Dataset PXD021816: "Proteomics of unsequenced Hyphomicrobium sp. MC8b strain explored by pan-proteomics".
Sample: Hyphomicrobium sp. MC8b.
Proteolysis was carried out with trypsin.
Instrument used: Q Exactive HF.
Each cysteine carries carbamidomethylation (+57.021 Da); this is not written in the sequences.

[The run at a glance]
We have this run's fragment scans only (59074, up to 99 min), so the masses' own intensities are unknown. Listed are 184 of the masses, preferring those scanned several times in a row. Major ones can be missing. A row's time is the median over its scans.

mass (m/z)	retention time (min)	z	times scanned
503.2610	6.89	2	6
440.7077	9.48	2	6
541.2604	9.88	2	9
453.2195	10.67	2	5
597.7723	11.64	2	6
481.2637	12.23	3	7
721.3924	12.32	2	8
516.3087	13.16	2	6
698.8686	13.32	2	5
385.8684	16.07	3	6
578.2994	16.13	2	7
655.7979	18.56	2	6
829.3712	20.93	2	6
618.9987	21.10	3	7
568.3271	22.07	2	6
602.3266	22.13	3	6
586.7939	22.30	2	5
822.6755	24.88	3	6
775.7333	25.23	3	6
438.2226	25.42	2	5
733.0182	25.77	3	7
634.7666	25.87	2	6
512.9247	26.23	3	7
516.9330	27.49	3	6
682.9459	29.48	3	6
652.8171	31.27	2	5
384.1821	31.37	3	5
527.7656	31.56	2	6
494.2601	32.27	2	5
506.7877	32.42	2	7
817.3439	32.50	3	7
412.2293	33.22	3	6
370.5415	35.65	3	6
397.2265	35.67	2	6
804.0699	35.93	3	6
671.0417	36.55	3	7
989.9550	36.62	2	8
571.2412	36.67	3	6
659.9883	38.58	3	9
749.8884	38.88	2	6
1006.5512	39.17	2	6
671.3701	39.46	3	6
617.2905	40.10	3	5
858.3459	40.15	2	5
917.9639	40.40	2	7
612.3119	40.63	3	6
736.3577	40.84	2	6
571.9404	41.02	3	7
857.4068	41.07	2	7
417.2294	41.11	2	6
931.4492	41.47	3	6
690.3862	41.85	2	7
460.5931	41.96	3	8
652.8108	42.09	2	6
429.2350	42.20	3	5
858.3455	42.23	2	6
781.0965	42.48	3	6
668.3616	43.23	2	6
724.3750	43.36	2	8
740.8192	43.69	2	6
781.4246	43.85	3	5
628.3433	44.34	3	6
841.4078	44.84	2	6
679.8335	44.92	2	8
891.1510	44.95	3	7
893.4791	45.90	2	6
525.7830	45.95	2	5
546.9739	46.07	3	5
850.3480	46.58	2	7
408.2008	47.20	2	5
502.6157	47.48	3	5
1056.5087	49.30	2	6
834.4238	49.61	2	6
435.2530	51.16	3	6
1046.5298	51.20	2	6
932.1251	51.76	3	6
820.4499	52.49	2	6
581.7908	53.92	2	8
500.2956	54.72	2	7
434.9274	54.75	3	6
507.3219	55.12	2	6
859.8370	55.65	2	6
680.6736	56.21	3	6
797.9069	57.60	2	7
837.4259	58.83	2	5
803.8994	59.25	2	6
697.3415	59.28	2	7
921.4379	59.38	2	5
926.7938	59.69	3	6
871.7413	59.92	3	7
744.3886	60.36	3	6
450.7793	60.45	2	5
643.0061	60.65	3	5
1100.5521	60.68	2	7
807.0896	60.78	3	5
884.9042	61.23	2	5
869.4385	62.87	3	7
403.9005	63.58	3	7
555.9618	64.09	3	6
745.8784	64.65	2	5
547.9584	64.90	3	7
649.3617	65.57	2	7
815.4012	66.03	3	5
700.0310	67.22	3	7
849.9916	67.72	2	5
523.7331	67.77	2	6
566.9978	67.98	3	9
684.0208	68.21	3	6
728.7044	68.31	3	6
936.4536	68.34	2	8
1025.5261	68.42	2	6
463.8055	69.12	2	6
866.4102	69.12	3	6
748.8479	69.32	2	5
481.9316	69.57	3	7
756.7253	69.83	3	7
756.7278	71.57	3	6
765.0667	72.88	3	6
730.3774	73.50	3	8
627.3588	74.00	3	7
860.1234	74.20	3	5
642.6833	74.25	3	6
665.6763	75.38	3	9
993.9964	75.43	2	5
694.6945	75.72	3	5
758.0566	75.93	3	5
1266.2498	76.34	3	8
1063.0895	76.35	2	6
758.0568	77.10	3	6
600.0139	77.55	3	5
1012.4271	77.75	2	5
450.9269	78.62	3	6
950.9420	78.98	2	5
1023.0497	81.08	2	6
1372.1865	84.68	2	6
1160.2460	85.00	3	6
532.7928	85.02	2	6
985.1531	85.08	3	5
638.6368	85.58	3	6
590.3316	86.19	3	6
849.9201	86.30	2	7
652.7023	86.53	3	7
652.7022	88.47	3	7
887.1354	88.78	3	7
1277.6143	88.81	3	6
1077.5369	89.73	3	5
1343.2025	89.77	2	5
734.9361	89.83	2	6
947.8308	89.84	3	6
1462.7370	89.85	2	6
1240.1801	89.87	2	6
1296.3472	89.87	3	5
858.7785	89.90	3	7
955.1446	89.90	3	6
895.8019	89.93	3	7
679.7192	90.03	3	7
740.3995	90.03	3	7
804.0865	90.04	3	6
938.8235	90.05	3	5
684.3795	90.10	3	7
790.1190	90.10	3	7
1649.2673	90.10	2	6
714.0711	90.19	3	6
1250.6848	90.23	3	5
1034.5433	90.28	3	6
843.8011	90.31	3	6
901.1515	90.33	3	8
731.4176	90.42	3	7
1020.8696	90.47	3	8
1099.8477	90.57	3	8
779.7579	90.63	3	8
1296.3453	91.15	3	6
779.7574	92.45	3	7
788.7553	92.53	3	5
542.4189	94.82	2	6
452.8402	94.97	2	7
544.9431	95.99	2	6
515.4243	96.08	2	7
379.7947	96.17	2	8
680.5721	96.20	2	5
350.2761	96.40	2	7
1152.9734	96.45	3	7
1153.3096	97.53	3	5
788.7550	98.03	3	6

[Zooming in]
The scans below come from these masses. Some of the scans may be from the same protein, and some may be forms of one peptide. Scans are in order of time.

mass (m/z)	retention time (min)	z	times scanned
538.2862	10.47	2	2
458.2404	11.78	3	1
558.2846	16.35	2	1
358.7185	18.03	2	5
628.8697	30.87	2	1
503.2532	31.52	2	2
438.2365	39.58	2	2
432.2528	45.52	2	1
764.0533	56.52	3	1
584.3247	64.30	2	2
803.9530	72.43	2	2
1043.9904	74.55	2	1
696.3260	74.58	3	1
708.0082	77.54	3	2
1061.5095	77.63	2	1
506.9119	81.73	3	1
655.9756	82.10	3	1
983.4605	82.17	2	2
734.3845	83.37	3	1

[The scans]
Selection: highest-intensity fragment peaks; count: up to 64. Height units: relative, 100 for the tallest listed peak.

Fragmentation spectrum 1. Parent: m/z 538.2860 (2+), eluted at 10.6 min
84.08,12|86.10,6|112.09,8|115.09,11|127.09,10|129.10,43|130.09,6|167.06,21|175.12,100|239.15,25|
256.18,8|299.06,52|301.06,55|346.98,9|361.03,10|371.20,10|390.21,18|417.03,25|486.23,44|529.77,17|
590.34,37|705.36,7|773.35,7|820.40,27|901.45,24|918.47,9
Possible sequences: no confident match

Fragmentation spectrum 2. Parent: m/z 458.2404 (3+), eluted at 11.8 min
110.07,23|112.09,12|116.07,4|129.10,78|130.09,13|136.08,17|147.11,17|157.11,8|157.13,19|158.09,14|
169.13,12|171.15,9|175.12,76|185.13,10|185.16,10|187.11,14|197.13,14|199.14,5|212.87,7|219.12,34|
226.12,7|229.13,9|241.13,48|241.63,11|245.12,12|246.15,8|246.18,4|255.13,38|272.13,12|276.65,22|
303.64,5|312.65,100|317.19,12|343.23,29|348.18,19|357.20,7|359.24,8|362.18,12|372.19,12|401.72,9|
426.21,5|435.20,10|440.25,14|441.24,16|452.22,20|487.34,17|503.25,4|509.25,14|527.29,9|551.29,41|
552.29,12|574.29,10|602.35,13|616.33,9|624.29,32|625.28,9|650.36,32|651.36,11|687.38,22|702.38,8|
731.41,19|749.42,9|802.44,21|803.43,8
Possible sequences:
  TRGGHDVVVYNR (99%)
From: 3-hydroxyisobutyrate dehydrogenase (SAMN04488557_4155, A0A1I7NWW6, Hyphomicrobium facile)
Assigned peaks:
* 175.12 = y1
* 452.22 = y3
* 551.29 = y4
* 650.36 = y5
* 749.42 = y6
* 158.09 = b3(2+)
* 372.19 = b4
* 509.25 = b5
* 255.13 = b5(2+)
* 624.29 = b6
* 312.65 = b6(2+)
* 362.18 = b7(2+)
* 157.11 = y1-H2O
* 272.13 = y2-NH3
* 435.20 = y3-NH3
* 303.64 = b6-H2O(2+)
* 171.15 = internal-VV-CO
* 199.14 = internal-VV
* 110.07 = Imm-H
* 112.09 = Imm-R-NH3
* 136.08 = Imm-Y

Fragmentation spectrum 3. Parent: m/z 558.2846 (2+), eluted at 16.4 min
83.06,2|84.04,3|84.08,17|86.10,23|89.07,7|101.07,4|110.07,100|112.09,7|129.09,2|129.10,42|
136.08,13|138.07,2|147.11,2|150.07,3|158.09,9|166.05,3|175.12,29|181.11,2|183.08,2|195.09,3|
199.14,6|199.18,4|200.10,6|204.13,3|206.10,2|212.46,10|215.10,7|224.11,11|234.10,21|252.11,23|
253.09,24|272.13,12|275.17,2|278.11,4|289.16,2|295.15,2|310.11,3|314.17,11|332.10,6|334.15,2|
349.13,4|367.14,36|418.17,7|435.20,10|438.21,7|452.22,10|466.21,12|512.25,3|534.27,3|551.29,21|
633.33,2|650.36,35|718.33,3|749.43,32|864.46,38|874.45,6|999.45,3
Against scan 2, this peptide measures about 257.14 Da lighter. The peaks in common include that scan's y1, y3, y4, y5 and y6. Moved by the same mass: that scan's b5 to 252.11 (b3 here), b6 to 367.14 (b4 here).
Possible sequences:
  GGHDVVVYNR (99%)
From: 3-hydroxyisobutyrate dehydrogenase (SAMN04488557_4155, A0A1I7NWW6, Hyphomicrobium facile)
Assigned peaks:
* 175.12 = y1
* 289.16 = y2
* 452.22 = y3
* 551.29 = y4
* 650.36 = y5
* 749.43 = y6
* 864.46 = y7
* 252.11 = b3
* 367.14 = b4
* 466.21 = b5
* 158.09 = y1-NH3
* 272.13 = y2-NH3
* 435.20 = y3-NH3
* 534.27 = y4-NH3
* 633.33 = y5-NH3
* 234.10 = b3-H2O
* 349.13 = b4-H2O
* 224.11 = a3
* 438.21 = a5
* 195.09 = internal-GH
* 199.14 = internal-VV
* 215.10 = internal-DV
* 253.09 = internal-HD
* 278.11 = internal-YN
* 310.11 = internal-GHD
* 314.17 = internal-DVV
* 110.07 = Imm-H
* 112.09 = Imm-R-NH3
* 136.08 = Imm-Y

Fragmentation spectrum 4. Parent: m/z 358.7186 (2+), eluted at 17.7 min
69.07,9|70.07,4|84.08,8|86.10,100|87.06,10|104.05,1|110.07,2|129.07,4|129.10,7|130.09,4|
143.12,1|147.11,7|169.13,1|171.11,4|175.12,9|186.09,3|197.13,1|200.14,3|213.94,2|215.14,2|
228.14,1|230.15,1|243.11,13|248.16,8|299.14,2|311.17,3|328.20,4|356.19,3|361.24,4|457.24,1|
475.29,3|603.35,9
Possible sequences:
  GANITIK (60%)
  AANVITK (5%)
The evidence is split between these peptides.
From: Glutaredoxin (HYPDE_39128, N0BH96, Hyphomicrobium denitrificans), if the peptide is right
Assigned peaks, taking the likeliest candidate:
* 147.11 = y1
* 361.24 = y3
* 129.07 = b2
* 243.11 = b3
* 356.19 = b4
* 457.24 = b5
* 129.10 = y1-H2O
* 130.09 = y1-NH3
* 328.20 = a4
* 186.09 = internal-AN
* 197.13 = internal-IT-H2O
* 200.14 = internal-NI-CO
* 215.14 = internal-IT
* 228.14 = internal-NI
* 84.08 = Imm-K-NH3
* 86.10 = Imm-L/I
* 87.06 = Imm-N

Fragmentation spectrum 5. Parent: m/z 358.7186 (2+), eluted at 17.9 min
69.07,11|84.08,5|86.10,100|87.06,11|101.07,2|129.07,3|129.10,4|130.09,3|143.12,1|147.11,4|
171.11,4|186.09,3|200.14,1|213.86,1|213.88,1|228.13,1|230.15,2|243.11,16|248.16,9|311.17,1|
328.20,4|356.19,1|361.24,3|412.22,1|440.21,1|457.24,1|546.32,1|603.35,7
Possible sequences:
  GANITIK (60%)
  AANVITK (5%)
The evidence is split between these peptides.
From: Glutaredoxin (HYPDE_39128, N0BH96, Hyphomicrobium denitrificans), if the peptide is right
Assigned peaks, taking the likeliest candidate:
* 147.11 = y1
* 361.24 = y3
* 129.07 = b2
* 243.11 = b3
* 356.19 = b4
* 457.24 = b5
* 129.10 = y1-H2O
* 130.09 = y1-NH3
* 440.21 = b5-NH3
* 101.07 = a2
* 328.20 = a4
* 186.09 = internal-AN
* 200.14 = internal-NI-CO
* 228.13 = internal-NI
* 84.08 = Imm-K-NH3
* 86.10 = Imm-L/I
* 87.06 = Imm-N

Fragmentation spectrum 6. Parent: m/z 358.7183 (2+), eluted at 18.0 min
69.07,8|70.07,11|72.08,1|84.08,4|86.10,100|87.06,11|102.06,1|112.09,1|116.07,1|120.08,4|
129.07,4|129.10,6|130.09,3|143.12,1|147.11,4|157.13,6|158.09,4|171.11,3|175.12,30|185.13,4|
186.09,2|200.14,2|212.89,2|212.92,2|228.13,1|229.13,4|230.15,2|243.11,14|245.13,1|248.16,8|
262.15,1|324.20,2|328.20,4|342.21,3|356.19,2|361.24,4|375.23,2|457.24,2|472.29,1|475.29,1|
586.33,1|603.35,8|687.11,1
Possible sequences:
  GANITIK (55%)
  AANVITK (5%)
The evidence is split between these peptides.
From: Glutaredoxin (HYPDE_39128, N0BH96, Hyphomicrobium denitrificans), if the peptide is right
Assigned peaks, taking the likeliest candidate:
* 147.11 = y1
* 361.24 = y3
* 129.07 = b2
* 243.11 = b3
* 356.19 = b4
* 457.24 = b5
* 129.10 = y1-H2O
* 130.09 = y1-NH3
* 328.20 = a4
* 158.09 = internal-AN-CO
* 186.09 = internal-AN
* 200.14 = internal-NI-CO
* 228.13 = internal-NI
* 84.08 = Imm-K-NH3
* 86.10 = Imm-L/I
* 87.06 = Imm-N

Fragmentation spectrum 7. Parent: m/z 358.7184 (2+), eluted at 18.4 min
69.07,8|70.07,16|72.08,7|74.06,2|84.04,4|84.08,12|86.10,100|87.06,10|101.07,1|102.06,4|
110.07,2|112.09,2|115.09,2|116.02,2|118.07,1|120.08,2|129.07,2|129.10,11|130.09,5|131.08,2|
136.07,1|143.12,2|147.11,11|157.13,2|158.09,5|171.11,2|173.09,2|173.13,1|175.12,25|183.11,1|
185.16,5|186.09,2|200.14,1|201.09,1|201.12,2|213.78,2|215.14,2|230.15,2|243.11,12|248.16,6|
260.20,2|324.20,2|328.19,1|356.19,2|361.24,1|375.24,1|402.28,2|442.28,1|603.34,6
Possible sequences:
  GANITIK (60%)
From: Glutaredoxin (HYPDE_39128, N0BH96, Hyphomicrobium denitrificans), if the peptide is right
Assigned peaks:
* 147.11 = y1
* 260.20 = y2
* 361.24 = y3
* 129.07 = b2
* 243.11 = b3
* 356.19 = b4
* 129.10 = y1-H2O
* 130.09 = y1-NH3
* 101.07 = a2
* 328.19 = a4
* 158.09 = internal-AN-CO
* 186.09 = internal-AN
* 215.14 = internal-IT
* 74.06 = Imm-T
* 84.08 = Imm-K-NH3
* 86.10 = Imm-L/I
* 87.06 = Imm-N

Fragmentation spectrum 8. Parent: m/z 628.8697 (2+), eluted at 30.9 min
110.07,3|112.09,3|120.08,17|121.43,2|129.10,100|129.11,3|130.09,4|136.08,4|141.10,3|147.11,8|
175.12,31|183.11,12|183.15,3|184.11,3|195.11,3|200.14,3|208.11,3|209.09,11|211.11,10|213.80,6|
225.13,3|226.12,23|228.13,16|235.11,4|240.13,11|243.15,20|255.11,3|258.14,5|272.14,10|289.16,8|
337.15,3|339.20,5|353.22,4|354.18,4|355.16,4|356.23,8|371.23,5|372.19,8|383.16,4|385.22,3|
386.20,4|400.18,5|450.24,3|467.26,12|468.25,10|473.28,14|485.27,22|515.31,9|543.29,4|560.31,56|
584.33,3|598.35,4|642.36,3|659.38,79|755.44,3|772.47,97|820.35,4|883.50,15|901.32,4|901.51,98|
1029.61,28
Possible sequences:
  INKEIVSAINR (99%)
From: Acetylglutamate kinase (argB, A0A1I7NU68, Hyphomicrobium facile)
Assigned peaks:
* 175.12 = y1
* 289.16 = y2
* 473.28 = y4
* 560.31 = y5
* 659.38 = y6
* 772.47 = y7
* 901.51 = y8
* 1029.61 = y9
* 515.31 = y9(2+)
* 228.13 = b2
* 356.23 = b3
* 485.27 = b4
* 598.35 = b5
* 272.14 = y2-NH3
* 385.22 = y3-NH3
* 543.29 = y5-NH3
* 642.36 = y6-NH3
* 755.44 = y7-NH3
* 883.50 = y8-H2O
* 211.11 = b2-NH3
* 339.20 = b3-NH3
* 467.26 = b4-H2O
* 468.25 = b4-NH3
* 200.14 = a2
* 240.13 = internal-KE-H2O
* 243.15 = internal-NK
* 258.14 = internal-KE
* 353.22 = internal-KEI-H2O
* 354.18 = internal-NKE-H2O
* 371.23 = internal-KEI
* 372.19 = internal-NKE
* 386.20 = internal-SAIN
* 112.09 = Imm-R-NH3
* 129.11 = Imm-R

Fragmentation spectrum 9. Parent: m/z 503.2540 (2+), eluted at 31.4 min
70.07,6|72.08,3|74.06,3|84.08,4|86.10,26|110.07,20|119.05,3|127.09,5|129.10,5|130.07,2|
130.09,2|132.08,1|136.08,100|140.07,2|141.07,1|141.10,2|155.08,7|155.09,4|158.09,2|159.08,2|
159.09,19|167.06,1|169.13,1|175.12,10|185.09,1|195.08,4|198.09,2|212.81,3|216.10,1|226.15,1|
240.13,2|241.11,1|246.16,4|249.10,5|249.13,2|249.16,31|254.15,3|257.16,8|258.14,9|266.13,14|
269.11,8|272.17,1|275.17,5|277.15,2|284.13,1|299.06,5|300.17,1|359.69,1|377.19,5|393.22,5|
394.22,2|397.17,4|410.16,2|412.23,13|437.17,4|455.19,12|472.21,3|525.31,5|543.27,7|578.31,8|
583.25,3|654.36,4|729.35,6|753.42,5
Possible sequences:
  YLWMHQK (95%)
From: Crotonyl-CoA carboxylase/reductase (SAMN04488557_0099, A0A1I7MTN1, Hyphomicrobium facile)
Assigned peaks:
* 275.17 = y2
* 412.23 = y3
* 543.27 = y4
* 729.35 = y5
* 277.15 = b2
* 129.10 = y1-H2O
* 130.09 = y1-NH3
* 257.16 = y2-H2O
* 258.14 = y2-NH3
* 394.22 = y3-H2O
* 249.16 = a2
* 241.11 = internal-MH-CO
* 266.13 = internal-HQ
* 269.11 = internal-MH
* 272.17 = internal-LW-CO
* 300.17 = internal-LW
* 397.17 = internal-MHQ
* 455.19 = internal-WMH
* 84.08 = Imm-K-NH3
* 86.10 = Imm-L/I
* 110.07 = Imm-H
* 136.08 = Imm-Y
* 159.09 = Imm-W

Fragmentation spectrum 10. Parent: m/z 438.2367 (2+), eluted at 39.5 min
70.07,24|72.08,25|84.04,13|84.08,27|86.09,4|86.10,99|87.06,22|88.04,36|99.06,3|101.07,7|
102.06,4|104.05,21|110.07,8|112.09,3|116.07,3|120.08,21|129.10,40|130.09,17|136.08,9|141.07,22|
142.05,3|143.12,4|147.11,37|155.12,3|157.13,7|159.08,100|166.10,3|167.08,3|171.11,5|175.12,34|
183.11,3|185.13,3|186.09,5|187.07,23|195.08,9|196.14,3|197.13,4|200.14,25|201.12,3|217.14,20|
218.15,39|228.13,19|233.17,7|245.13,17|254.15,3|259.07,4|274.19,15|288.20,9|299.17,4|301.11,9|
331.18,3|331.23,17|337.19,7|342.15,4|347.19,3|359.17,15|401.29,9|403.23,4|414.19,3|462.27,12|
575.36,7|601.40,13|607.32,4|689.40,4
Possible sequences:
  DANLMIAK (99%)
From: Acetylglutamate kinase (argB, A0A1I7NU68, Hyphomicrobium facile)
Assigned peaks:
* 147.11 = y1
* 218.15 = y2
* 331.23 = y3
* 462.27 = y4
* 575.36 = y5
* 689.40 = y6
* 187.07 = b2
* 301.11 = b3
* 414.19 = b4
* 129.10 = y1-H2O
* 130.09 = y1-NH3
* 200.14 = y2-H2O
* 201.12 = y2-NH3
* 88.04 = a1
* 159.08 = a2
* 157.13 = internal-IA-CO
* 185.13 = internal-IA
* 186.09 = internal-AN
* 217.14 = internal-LM-CO
* 228.13 = internal-NL
* 245.13 = internal-LM
* 299.17 = internal-ANL
* 359.17 = internal-NLM
* 84.08 = Imm-K-NH3
* 86.10 = Imm-L/I
* 87.06 = Imm-N
* 104.05 = Imm-M

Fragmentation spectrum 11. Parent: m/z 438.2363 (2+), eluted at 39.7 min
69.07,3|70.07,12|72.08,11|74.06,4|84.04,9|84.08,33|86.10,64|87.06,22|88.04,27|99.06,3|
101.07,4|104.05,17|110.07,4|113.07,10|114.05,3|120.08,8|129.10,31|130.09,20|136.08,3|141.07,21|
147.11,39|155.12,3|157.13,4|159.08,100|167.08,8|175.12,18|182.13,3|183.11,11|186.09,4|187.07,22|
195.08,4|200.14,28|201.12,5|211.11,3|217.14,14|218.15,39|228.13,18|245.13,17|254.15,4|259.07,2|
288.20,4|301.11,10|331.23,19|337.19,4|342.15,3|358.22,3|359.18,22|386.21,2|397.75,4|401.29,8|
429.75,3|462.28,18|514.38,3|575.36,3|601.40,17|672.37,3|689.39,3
The same precursor as scan 10 and at about the same time. Shared peaks include that scan's b2, b3, y1, y2, y3, y4, y5 and y6.
Possible sequences:
  DANLMIAK (99%)
From: Acetylglutamate kinase (argB, A0A1I7NU68, Hyphomicrobium facile)
Assigned peaks:
* 147.11 = y1
* 218.15 = y2
* 331.23 = y3
* 462.28 = y4
* 575.36 = y5
* 689.39 = y6
* 187.07 = b2
* 301.11 = b3
* 129.10 = y1-H2O
* 130.09 = y1-NH3
* 200.14 = y2-H2O
* 201.12 = y2-NH3
* 672.37 = y6-NH3
* 88.04 = a1
* 159.08 = a2
* 186.09 = internal-AN
* 217.14 = internal-LM-CO
* 228.13 = internal-NL
* 245.13 = internal-LM
* 358.22 = internal-LMI
* 359.18 = internal-NLM
* 84.08 = Imm-K-NH3
* 86.10 = Imm-L/I
* 87.06 = Imm-N
* 104.05 = Imm-M

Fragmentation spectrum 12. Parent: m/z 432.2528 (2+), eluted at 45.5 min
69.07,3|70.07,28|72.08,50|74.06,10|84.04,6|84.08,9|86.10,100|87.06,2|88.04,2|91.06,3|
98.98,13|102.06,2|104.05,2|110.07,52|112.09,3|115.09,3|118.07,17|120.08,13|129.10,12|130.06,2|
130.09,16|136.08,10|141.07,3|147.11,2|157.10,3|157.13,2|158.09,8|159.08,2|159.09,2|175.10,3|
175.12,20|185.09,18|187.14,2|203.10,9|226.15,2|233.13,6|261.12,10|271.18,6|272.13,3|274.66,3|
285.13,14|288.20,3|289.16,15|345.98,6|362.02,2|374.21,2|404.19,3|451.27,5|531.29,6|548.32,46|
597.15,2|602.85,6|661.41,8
Possible sequences:
  TTIPYIR (50%)
  TTIPYLR (50%)
These differ only by I and L, which have the same mass.
From: Fission protein ELM1 (SAMN04488557_4065, A0A1I7NWL4, Hyphomicrobium facile)
Assigned peaks, taking the likeliest candidate:
* 175.12 = y1
* 288.20 = y2
* 451.27 = y3
* 548.32 = y4
* 274.66 = y4(2+)
* 661.41 = y5
* 203.10 = b2
* 158.09 = y1-NH3
* 271.18 = y2-NH3
* 531.29 = y4-NH3
* 185.09 = b2-H2O
* 74.06 = a1
* 175.10 = a2
* 233.13 = internal-PY-CO
* 261.12 = internal-PY
* 70.07 = Imm-P
* 86.10 = Imm-L/I
* 112.09 = Imm-R-NH3
* 136.08 = Imm-Y

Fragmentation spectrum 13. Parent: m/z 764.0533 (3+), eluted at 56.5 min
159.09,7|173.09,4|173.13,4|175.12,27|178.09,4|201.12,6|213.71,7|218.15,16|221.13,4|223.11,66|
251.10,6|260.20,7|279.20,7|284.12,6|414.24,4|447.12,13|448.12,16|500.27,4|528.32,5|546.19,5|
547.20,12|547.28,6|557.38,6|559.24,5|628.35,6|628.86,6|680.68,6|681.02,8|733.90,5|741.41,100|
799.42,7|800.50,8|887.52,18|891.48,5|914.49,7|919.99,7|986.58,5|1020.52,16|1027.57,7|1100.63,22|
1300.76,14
Possible sequences: unassigned

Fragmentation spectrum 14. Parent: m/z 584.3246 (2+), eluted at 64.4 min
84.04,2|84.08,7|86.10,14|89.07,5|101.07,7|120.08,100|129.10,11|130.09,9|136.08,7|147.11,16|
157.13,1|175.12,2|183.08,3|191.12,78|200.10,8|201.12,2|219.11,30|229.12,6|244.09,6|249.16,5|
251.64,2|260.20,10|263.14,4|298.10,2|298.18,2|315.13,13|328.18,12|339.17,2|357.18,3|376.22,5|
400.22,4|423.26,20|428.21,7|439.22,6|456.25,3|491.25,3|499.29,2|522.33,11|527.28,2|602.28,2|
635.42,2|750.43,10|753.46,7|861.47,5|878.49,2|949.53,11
Possible sequences:
  AFAQDIVYLK (99%)
From: Acetylglutamate kinase (argB, A0A1I7NU68, Hyphomicrobium facile)
Assigned peaks:
* 147.11 = y1
* 260.20 = y2
* 423.26 = y3
* 522.33 = y4
* 635.42 = y5
* 750.43 = y6
* 878.49 = y7
* 949.53 = y8
* 219.11 = b2
* 129.10 = y1-H2O
* 130.09 = y1-NH3
* 861.47 = y7-NH3
* 191.12 = a2
* 200.10 = internal-AQ
* 201.12 = internal-DI-CO
* 229.12 = internal-DI
* 244.09 = internal-QD
* 263.14 = internal-VY
* 315.13 = internal-AQD
* 328.18 = internal-DIV
* 357.18 = internal-QDI
* 376.22 = internal-IVY
* 428.21 = internal-AQDI
* 456.25 = internal-QDIV
* 491.25 = internal-DIVY
* 84.04 = Imm-Q-NH3
* 84.08 = Imm-K-NH3
* 86.10 = Imm-L/I
* 101.07 = Imm-Q
* 120.08 = Imm-F
* 136.08 = Imm-Y

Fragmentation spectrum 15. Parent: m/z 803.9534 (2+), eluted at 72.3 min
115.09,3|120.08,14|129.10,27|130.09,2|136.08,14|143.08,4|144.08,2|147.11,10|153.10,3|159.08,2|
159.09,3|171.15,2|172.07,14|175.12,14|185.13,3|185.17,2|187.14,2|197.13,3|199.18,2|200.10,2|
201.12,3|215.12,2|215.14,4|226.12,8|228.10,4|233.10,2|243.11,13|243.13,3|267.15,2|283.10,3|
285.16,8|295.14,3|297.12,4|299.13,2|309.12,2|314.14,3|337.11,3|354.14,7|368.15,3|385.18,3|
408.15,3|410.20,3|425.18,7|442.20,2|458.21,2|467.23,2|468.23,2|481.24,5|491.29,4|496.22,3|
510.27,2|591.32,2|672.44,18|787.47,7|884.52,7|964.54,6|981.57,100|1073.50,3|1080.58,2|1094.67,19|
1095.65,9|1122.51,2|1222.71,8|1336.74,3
Possible sequences:
  AAQNGALPPDLSLIAR (99%)
Assigned peaks:
* 175.12 = y1
* 672.44 = y6
* 787.47 = y7
* 884.52 = y8
* 981.57 = y9
* 491.29 = y9(2+)
* 1094.67 = y10
* 1222.71 = y12
* 1336.74 = y13
* 143.08 = b2
* 385.18 = b4
* 442.20 = b5
* 964.54 = y9-NH3
* 368.15 = b4-NH3
* 425.18 = b5-NH3
* 496.22 = b6-NH3
* 115.09 = a2
* 144.08 = internal-NG-CO
* 172.07 = internal-NG
* 185.13 = internal-AL
* 200.10 = internal-AQ
* 201.12 = internal-LS
* 215.12 = internal-QN-CO
* 243.11 = internal-QN
* 314.14 = internal-AQN

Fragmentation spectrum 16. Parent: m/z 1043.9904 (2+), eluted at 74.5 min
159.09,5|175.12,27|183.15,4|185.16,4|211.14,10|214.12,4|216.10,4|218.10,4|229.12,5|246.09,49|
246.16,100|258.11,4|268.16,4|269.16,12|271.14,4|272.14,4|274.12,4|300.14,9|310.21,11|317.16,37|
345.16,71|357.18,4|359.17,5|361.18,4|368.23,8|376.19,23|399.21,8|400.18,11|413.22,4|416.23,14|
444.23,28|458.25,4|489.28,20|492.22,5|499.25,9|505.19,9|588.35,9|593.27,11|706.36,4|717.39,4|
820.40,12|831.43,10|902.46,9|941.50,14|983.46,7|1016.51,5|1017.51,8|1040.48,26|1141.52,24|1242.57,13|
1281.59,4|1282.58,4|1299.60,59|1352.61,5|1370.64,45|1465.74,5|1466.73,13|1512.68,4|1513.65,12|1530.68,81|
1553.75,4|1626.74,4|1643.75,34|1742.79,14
Possible sequences:
  GGMVVICAGTTGYNLTMDAR (99%)
From: Crotonyl-CoA carboxylase/reductase (SAMN04488557_0099, A0A1I7MTN1, Hyphomicrobium facile)
Assigned peaks:
* 175.12 = y1
* 246.16 = y2
* 361.18 = y3
* 492.22 = y4
* 593.27 = y5
* 706.36 = y6
* 820.40 = y7
* 983.46 = y8
* 1040.48 = y9
* 1141.52 = y10
* 1242.57 = y11
* 1299.60 = y12
* 1370.64 = y13
* 1530.68 = y14
* 1643.75 = y15
* 246.09 = b3
* 345.16 = b4
* 444.23 = b5
* 1281.59 = y12-H2O
* 1282.58 = y12-NH3
* 1352.61 = y13-H2O
* 1513.65 = y14-NH3
* 1626.74 = y15-NH3
* 218.10 = a3
* 317.16 = a4
* 416.23 = a5
* 274.12 = internal-IC

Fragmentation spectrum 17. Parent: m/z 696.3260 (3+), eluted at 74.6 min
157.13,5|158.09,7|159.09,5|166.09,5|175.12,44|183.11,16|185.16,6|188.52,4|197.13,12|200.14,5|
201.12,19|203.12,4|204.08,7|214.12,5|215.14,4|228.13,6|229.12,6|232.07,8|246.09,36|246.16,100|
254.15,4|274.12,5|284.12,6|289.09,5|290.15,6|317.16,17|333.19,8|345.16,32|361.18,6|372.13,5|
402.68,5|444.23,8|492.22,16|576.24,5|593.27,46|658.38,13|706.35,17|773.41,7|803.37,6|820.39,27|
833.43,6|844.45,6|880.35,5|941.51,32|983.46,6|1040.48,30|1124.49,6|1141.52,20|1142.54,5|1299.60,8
The same neutral mass as scan 16, at another charge and at about the same time. Shared peaks include that scan's y4, y5, y6, y7, y8, y9, y10 and y12.
Possible sequences:
  GGMVVICAGTTGYNLTMDAR (99%)
From: Crotonyl-CoA carboxylase/reductase (SAMN04488557_0099, A0A1I7MTN1, Hyphomicrobium facile)
Assigned peaks:
* 175.12 = y1
* 246.16 = y2
* 361.18 = y3
* 492.22 = y4
* 593.27 = y5
* 706.35 = y6
* 820.39 = y7
* 983.46 = y8
* 1040.48 = y9
* 1141.52 = y10
* 1299.60 = y12
* 246.09 = b3
* 345.16 = b4
* 444.23 = b5
* 158.09 = y1-NH3
* 576.24 = y5-NH3
* 803.37 = y7-NH3
* 1124.49 = y10-NH3
* 317.16 = a4
* 197.13 = internal-LT-H2O
* 200.14 = internal-NL-CO
* 204.08 = internal-CA-CO
* 215.14 = internal-LT
* 228.13 = internal-NL
* 232.07 = internal-CA
* 274.12 = internal-IC
* 289.09 = internal-CAG

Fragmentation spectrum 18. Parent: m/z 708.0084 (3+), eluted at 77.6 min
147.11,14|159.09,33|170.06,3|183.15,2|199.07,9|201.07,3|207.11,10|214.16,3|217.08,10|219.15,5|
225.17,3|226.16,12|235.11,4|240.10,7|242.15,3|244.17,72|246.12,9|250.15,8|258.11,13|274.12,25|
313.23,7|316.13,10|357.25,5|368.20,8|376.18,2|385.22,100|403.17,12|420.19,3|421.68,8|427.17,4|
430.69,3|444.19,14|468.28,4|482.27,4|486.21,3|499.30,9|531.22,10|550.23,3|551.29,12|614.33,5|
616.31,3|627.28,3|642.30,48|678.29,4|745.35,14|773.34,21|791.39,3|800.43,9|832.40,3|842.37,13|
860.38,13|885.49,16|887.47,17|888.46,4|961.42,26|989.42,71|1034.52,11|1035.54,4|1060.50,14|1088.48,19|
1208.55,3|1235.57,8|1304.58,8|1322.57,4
Possible sequences:
  RIDPCMSEVFSWEQIPK (99%)
From: Crotonyl-CoA carboxylase/reductase (SAMN04488557_0099, A0A1I7MTN1, Hyphomicrobium facile)
Assigned peaks:
* 147.11 = y1
* 244.17 = y2
* 357.25 = y3
* 800.43 = y6
* 887.47 = y7
* 1034.52 = y8
* 385.22 = b3
* 482.27 = b4
* 642.30 = b5
* 773.34 = b6
* 860.38 = b7
* 430.69 = b7(2+)
* 989.42 = b8
* 1088.48 = b9
* 1235.57 = b10
* 1322.57 = b11
* 226.16 = y2-H2O
* 468.28 = y4-NH3
* 368.20 = b3-NH3
* 842.37 = b7-H2O
* 421.68 = b7-H2O(2+)
* 486.21 = b8-H2O(2+)
* 1304.58 = b11-H2O
* 745.35 = a6
* 961.42 = a8
* 1060.50 = a9
* 199.07 = internal-SE-H2O
* 207.11 = internal-FS-CO
* 214.16 = internal-QI-CO
* 217.08 = internal-SE
* 235.11 = internal-FS
* 240.10 = internal-EQ-H2O
* 242.15 = internal-QI
* 246.12 = internal-SW-CO
* 258.11 = internal-EQ
* 274.12 = internal-SW
* 316.13 = internal-WE
* 444.19 = internal-WEQ
* 531.22 = internal-SWEQ
* 550.23 = internal-FSWE
* 159.09 = Imm-W

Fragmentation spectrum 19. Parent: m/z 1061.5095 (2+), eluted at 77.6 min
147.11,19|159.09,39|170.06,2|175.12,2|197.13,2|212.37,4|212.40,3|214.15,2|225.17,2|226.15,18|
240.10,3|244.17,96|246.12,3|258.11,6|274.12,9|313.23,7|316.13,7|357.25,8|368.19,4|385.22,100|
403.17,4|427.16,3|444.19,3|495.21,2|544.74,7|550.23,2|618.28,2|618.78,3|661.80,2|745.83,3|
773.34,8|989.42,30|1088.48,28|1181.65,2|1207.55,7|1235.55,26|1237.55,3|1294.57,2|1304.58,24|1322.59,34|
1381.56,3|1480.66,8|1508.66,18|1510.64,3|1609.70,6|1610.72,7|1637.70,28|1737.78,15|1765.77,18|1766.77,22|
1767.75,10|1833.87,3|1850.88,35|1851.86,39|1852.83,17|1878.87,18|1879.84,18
Same neutral mass as scan 18, at another charge and at about the same time. Recurring here: scan 18's b6, b8, b9, b10, b11, y1, y2 and y3.
Possible sequences:
  RIDPCMSEVFSWEQIPK (99%)
From: Crotonyl-CoA carboxylase/reductase (SAMN04488557_0099, A0A1I7MTN1, Hyphomicrobium facile)
Assigned peaks:
* 147.11 = y1
* 244.17 = y2
* 357.25 = y3
* 1737.78 = y14
* 1852.83 = y15
* 385.22 = b3
* 773.34 = b6
* 989.42 = b8
* 495.21 = b8(2+)
* 1088.48 = b9
* 544.74 = b9(2+)
* 1235.55 = b10
* 618.28 = b10(2+)
* 1322.59 = b11
* 661.80 = b11(2+)
* 1508.66 = b12
* 1637.70 = b13
* 1765.77 = b14
* 226.15 = y2-H2O
* 368.19 = b3-NH3
* 1304.58 = b11-H2O
* 745.83 = b12-H2O(2+)
* 1207.55 = a10
* 1480.66 = a12
* 240.10 = internal-EQ-H2O
* 246.12 = internal-SW-CO
* 258.11 = internal-EQ
* 274.12 = internal-SW
* 316.13 = internal-WE
* 444.19 = internal-WEQ
* 550.23 = internal-FSWE
* 159.09 = Imm-W
* 618.78 = b10(2+) iso1
* 1766.77 = b14 iso1

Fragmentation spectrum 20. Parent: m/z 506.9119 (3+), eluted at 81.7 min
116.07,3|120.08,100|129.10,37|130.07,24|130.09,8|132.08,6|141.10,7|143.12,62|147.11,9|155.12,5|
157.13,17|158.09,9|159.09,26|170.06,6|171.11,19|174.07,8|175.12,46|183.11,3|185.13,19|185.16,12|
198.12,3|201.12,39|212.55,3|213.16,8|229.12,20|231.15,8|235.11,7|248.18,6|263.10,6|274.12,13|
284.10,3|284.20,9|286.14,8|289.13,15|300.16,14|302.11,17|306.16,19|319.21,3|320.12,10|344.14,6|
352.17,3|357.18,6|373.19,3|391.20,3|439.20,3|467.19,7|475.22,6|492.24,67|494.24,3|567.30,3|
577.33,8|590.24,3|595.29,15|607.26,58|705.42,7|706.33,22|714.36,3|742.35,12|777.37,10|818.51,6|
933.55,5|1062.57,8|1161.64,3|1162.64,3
Possible sequences:
  KFDFGFAVDWMR (99%)
From: 3-hydroxyisobutyrate dehydrogenase (SAMN04488557_4155, A0A1I7NWW6, Hyphomicrobium facile)
Assigned peaks:
* 175.12 = y1
* 306.16 = y2
* 492.24 = y3
* 607.26 = y4
* 706.33 = y5
* 777.37 = y6
* 391.20 = b3
* 595.29 = b5
* 742.35 = b6
* 158.09 = y1-NH3
* 289.13 = y2-NH3
* 475.22 = y3-NH3
* 590.24 = y4-NH3
* 373.19 = b3-H2O
* 248.18 = a2
* 567.30 = a5
* 714.36 = a6
* 143.12 = internal-AV-CO
* 171.11 = internal-AV
* 235.11 = internal-FD-CO
* 263.10 = internal-FD
* 274.12 = internal-DW-CO
* 286.14 = internal-AVD
* 302.11 = internal-DW
* 320.12 = internal-DFG
* 352.17 = internal-FGF
* 467.19 = internal-FDFG
* 120.08 = Imm-F
* 159.09 = Imm-W

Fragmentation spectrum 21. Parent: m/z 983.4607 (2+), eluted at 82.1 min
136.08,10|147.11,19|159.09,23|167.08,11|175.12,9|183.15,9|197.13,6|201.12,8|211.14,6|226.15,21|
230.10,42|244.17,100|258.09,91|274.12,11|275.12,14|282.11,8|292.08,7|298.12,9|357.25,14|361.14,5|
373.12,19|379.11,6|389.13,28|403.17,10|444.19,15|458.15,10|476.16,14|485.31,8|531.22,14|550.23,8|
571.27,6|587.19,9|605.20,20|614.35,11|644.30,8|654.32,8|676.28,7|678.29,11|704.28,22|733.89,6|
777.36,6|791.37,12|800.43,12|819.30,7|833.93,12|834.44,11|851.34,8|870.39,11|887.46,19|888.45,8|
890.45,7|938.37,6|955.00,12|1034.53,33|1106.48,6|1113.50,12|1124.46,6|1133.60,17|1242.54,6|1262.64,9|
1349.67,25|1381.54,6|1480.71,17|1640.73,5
Compared with scan 18, this peptide measures about 156.10 Da lighter. The peaks in common include scan 18's y1, y2, y3, y6, y7 and y8. Shifted by that mass: that scan's b7 to 704.28 (b6 here).
Possible sequences:
  IDPCMSEVFSWEQIPK (99%)
From: Crotonyl-CoA carboxylase/reductase (SAMN04488557_0099, A0A1I7MTN1, Hyphomicrobium facile)
Assigned peaks:
* 147.11 = y1
* 244.17 = y2
* 357.25 = y3
* 485.31 = y4
* 614.35 = y5
* 800.43 = y6
* 887.46 = y7
* 1034.53 = y8
* 1133.60 = y9
* 1262.64 = y10
* 1349.67 = y11
* 1480.71 = y12
* 1640.73 = y13
* 704.28 = b6
* 226.15 = y2-H2O
* 201.12 = a2
* 676.28 = a6
* 373.12 = internal-DPC
* 379.11 = internal-CMS
* 389.13 = internal-PCM
* 444.19 = internal-WEQ
* 476.16 = internal-PCMS
* 531.22 = internal-SWEQ
* 550.23 = internal-FSWE
* 605.20 = internal-PCMSE
* 159.09 = Imm-W

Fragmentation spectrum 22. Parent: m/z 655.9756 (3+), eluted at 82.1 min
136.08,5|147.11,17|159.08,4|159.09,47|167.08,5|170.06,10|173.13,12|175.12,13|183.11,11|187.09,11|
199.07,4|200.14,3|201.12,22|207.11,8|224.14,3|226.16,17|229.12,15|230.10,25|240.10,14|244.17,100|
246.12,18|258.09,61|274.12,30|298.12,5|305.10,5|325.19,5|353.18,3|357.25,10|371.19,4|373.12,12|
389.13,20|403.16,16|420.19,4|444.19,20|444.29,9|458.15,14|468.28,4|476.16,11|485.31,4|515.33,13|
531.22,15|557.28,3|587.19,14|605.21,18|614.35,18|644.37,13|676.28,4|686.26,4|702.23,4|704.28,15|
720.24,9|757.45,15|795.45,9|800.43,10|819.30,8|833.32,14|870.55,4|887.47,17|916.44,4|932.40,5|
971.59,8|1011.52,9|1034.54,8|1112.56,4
Same neutral mass as scan 21, in a different charge state and at about the same time. The peaks in common include scan 21's y1, y2, y3, y4, y5, y6, y7 and y8.
Possible sequences:
  IDPCMSEVFSWEQIPK (99%)
From: Crotonyl-CoA carboxylase/reductase (SAMN04488557_0099, A0A1I7MTN1, Hyphomicrobium facile)
Assigned peaks:
* 147.11 = y1
* 244.17 = y2
* 357.25 = y3
* 485.31 = y4
* 614.35 = y5
* 800.43 = y6
* 887.47 = y7
* 1034.54 = y8
* 229.12 = b2
* 704.28 = b6
* 833.32 = b7
* 932.40 = b8
* 226.16 = y2-H2O
* 468.28 = y4-NH3
* 686.26 = b6-H2O
* 201.12 = a2
* 371.19 = internal-EQI
* 373.12 = internal-DPC
* 389.13 = internal-PCM
* 403.16 = internal-SWE
* 444.19 = internal-WEQ
* 476.16 = internal-PCMS
* 531.22 = internal-SWEQ
* 557.28 = internal-WEQI
* 605.21 = internal-PCMSE
* 159.09 = Imm-W

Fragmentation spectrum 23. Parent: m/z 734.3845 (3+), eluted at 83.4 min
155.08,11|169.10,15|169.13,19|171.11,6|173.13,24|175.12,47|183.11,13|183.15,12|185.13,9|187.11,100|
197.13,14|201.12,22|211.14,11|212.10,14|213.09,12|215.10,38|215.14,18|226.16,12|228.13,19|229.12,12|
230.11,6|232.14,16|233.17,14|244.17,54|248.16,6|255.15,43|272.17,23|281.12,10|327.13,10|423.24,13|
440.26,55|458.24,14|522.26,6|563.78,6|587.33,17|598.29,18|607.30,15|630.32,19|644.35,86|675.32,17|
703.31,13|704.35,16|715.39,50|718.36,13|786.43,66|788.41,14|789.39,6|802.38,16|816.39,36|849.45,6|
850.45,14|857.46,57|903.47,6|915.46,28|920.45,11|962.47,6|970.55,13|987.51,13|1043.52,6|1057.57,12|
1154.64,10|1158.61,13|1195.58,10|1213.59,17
Possible sequences: unassigned

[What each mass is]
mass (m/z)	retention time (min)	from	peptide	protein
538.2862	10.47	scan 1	unassigned	-
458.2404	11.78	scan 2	TRGGHDVVVYNR	3-hydroxyisobutyrate dehydrogenase (A0A1I7NWW6)
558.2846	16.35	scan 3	GGHDVVVYNR	3-hydroxyisobutyrate dehydrogenase (A0A1I7NWW6)
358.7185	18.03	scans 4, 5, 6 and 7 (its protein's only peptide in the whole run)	GANITIK (uncertain)	Glutaredoxin (N0BH96), if the peptide is right (rests on one peptide)
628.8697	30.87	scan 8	INKEIVSAINR	argB
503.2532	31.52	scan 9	YLWMHQK	Crotonyl-CoA carboxylase/reductase (A0A1I7MTN1)
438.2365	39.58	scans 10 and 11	DANLMIAK	argB
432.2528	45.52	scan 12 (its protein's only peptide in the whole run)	TTIPYIR (I or L uncertain)	Fission protein ELM1 (A0A1I7NWL4) (rests on one peptide)
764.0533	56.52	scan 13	unassigned	-
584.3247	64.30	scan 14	AFAQDIVYLK	argB
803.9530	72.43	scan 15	AAQNGALPPDLSLIAR	-
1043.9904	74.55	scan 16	GGMVVICAGTTGYNLTMDAR	Crotonyl-CoA carboxylase/reductase (A0A1I7MTN1)
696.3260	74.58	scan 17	GGMVVICAGTTGYNLTMDAR	Crotonyl-CoA carboxylase/reductase (A0A1I7MTN1)
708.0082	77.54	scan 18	RIDPCMSEVFSWEQIPK	Crotonyl-CoA carboxylase/reductase (A0A1I7MTN1)
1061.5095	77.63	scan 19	RIDPCMSEVFSWEQIPK	Crotonyl-CoA carboxylase/reductase (A0A1I7MTN1)
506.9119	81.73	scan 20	KFDFGFAVDWMR	3-hydroxyisobutyrate dehydrogenase (A0A1I7NWW6)
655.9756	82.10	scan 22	IDPCMSEVFSWEQIPK	Crotonyl-CoA carboxylase/reductase (A0A1I7MTN1)
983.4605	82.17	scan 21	IDPCMSEVFSWEQIPK	Crotonyl-CoA carboxylase/reductase (A0A1I7MTN1)
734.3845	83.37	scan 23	unassigned	-

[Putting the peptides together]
- Scans 2, 3 and 20: 3 peptides of 3-hydroxyisobutyrate dehydrogenase (SAMN04488557_4155, A0A1I7NWW6, Hyphomicrobium facile). These scans cover residues 22-33 and 229-240 of its 293 residues.
- Scans 8, 10, 11 and 14: 3 peptides of Acetylglutamate kinase (argB, A0A1I7NU68, Hyphomicrobium facile). These scans cover residues 61-70, 122-132 and 144-151 of its 318 residues.
- Scans 9, 16, 17, 18, 19, 21 and 22: 4 peptides of Crotonyl-CoA carboxylase/reductase (SAMN04488557_0099, A0A1I7MTN1, Hyphomicrobium facile). These scans cover residues 331-357 and 381-397 of its 437 residues.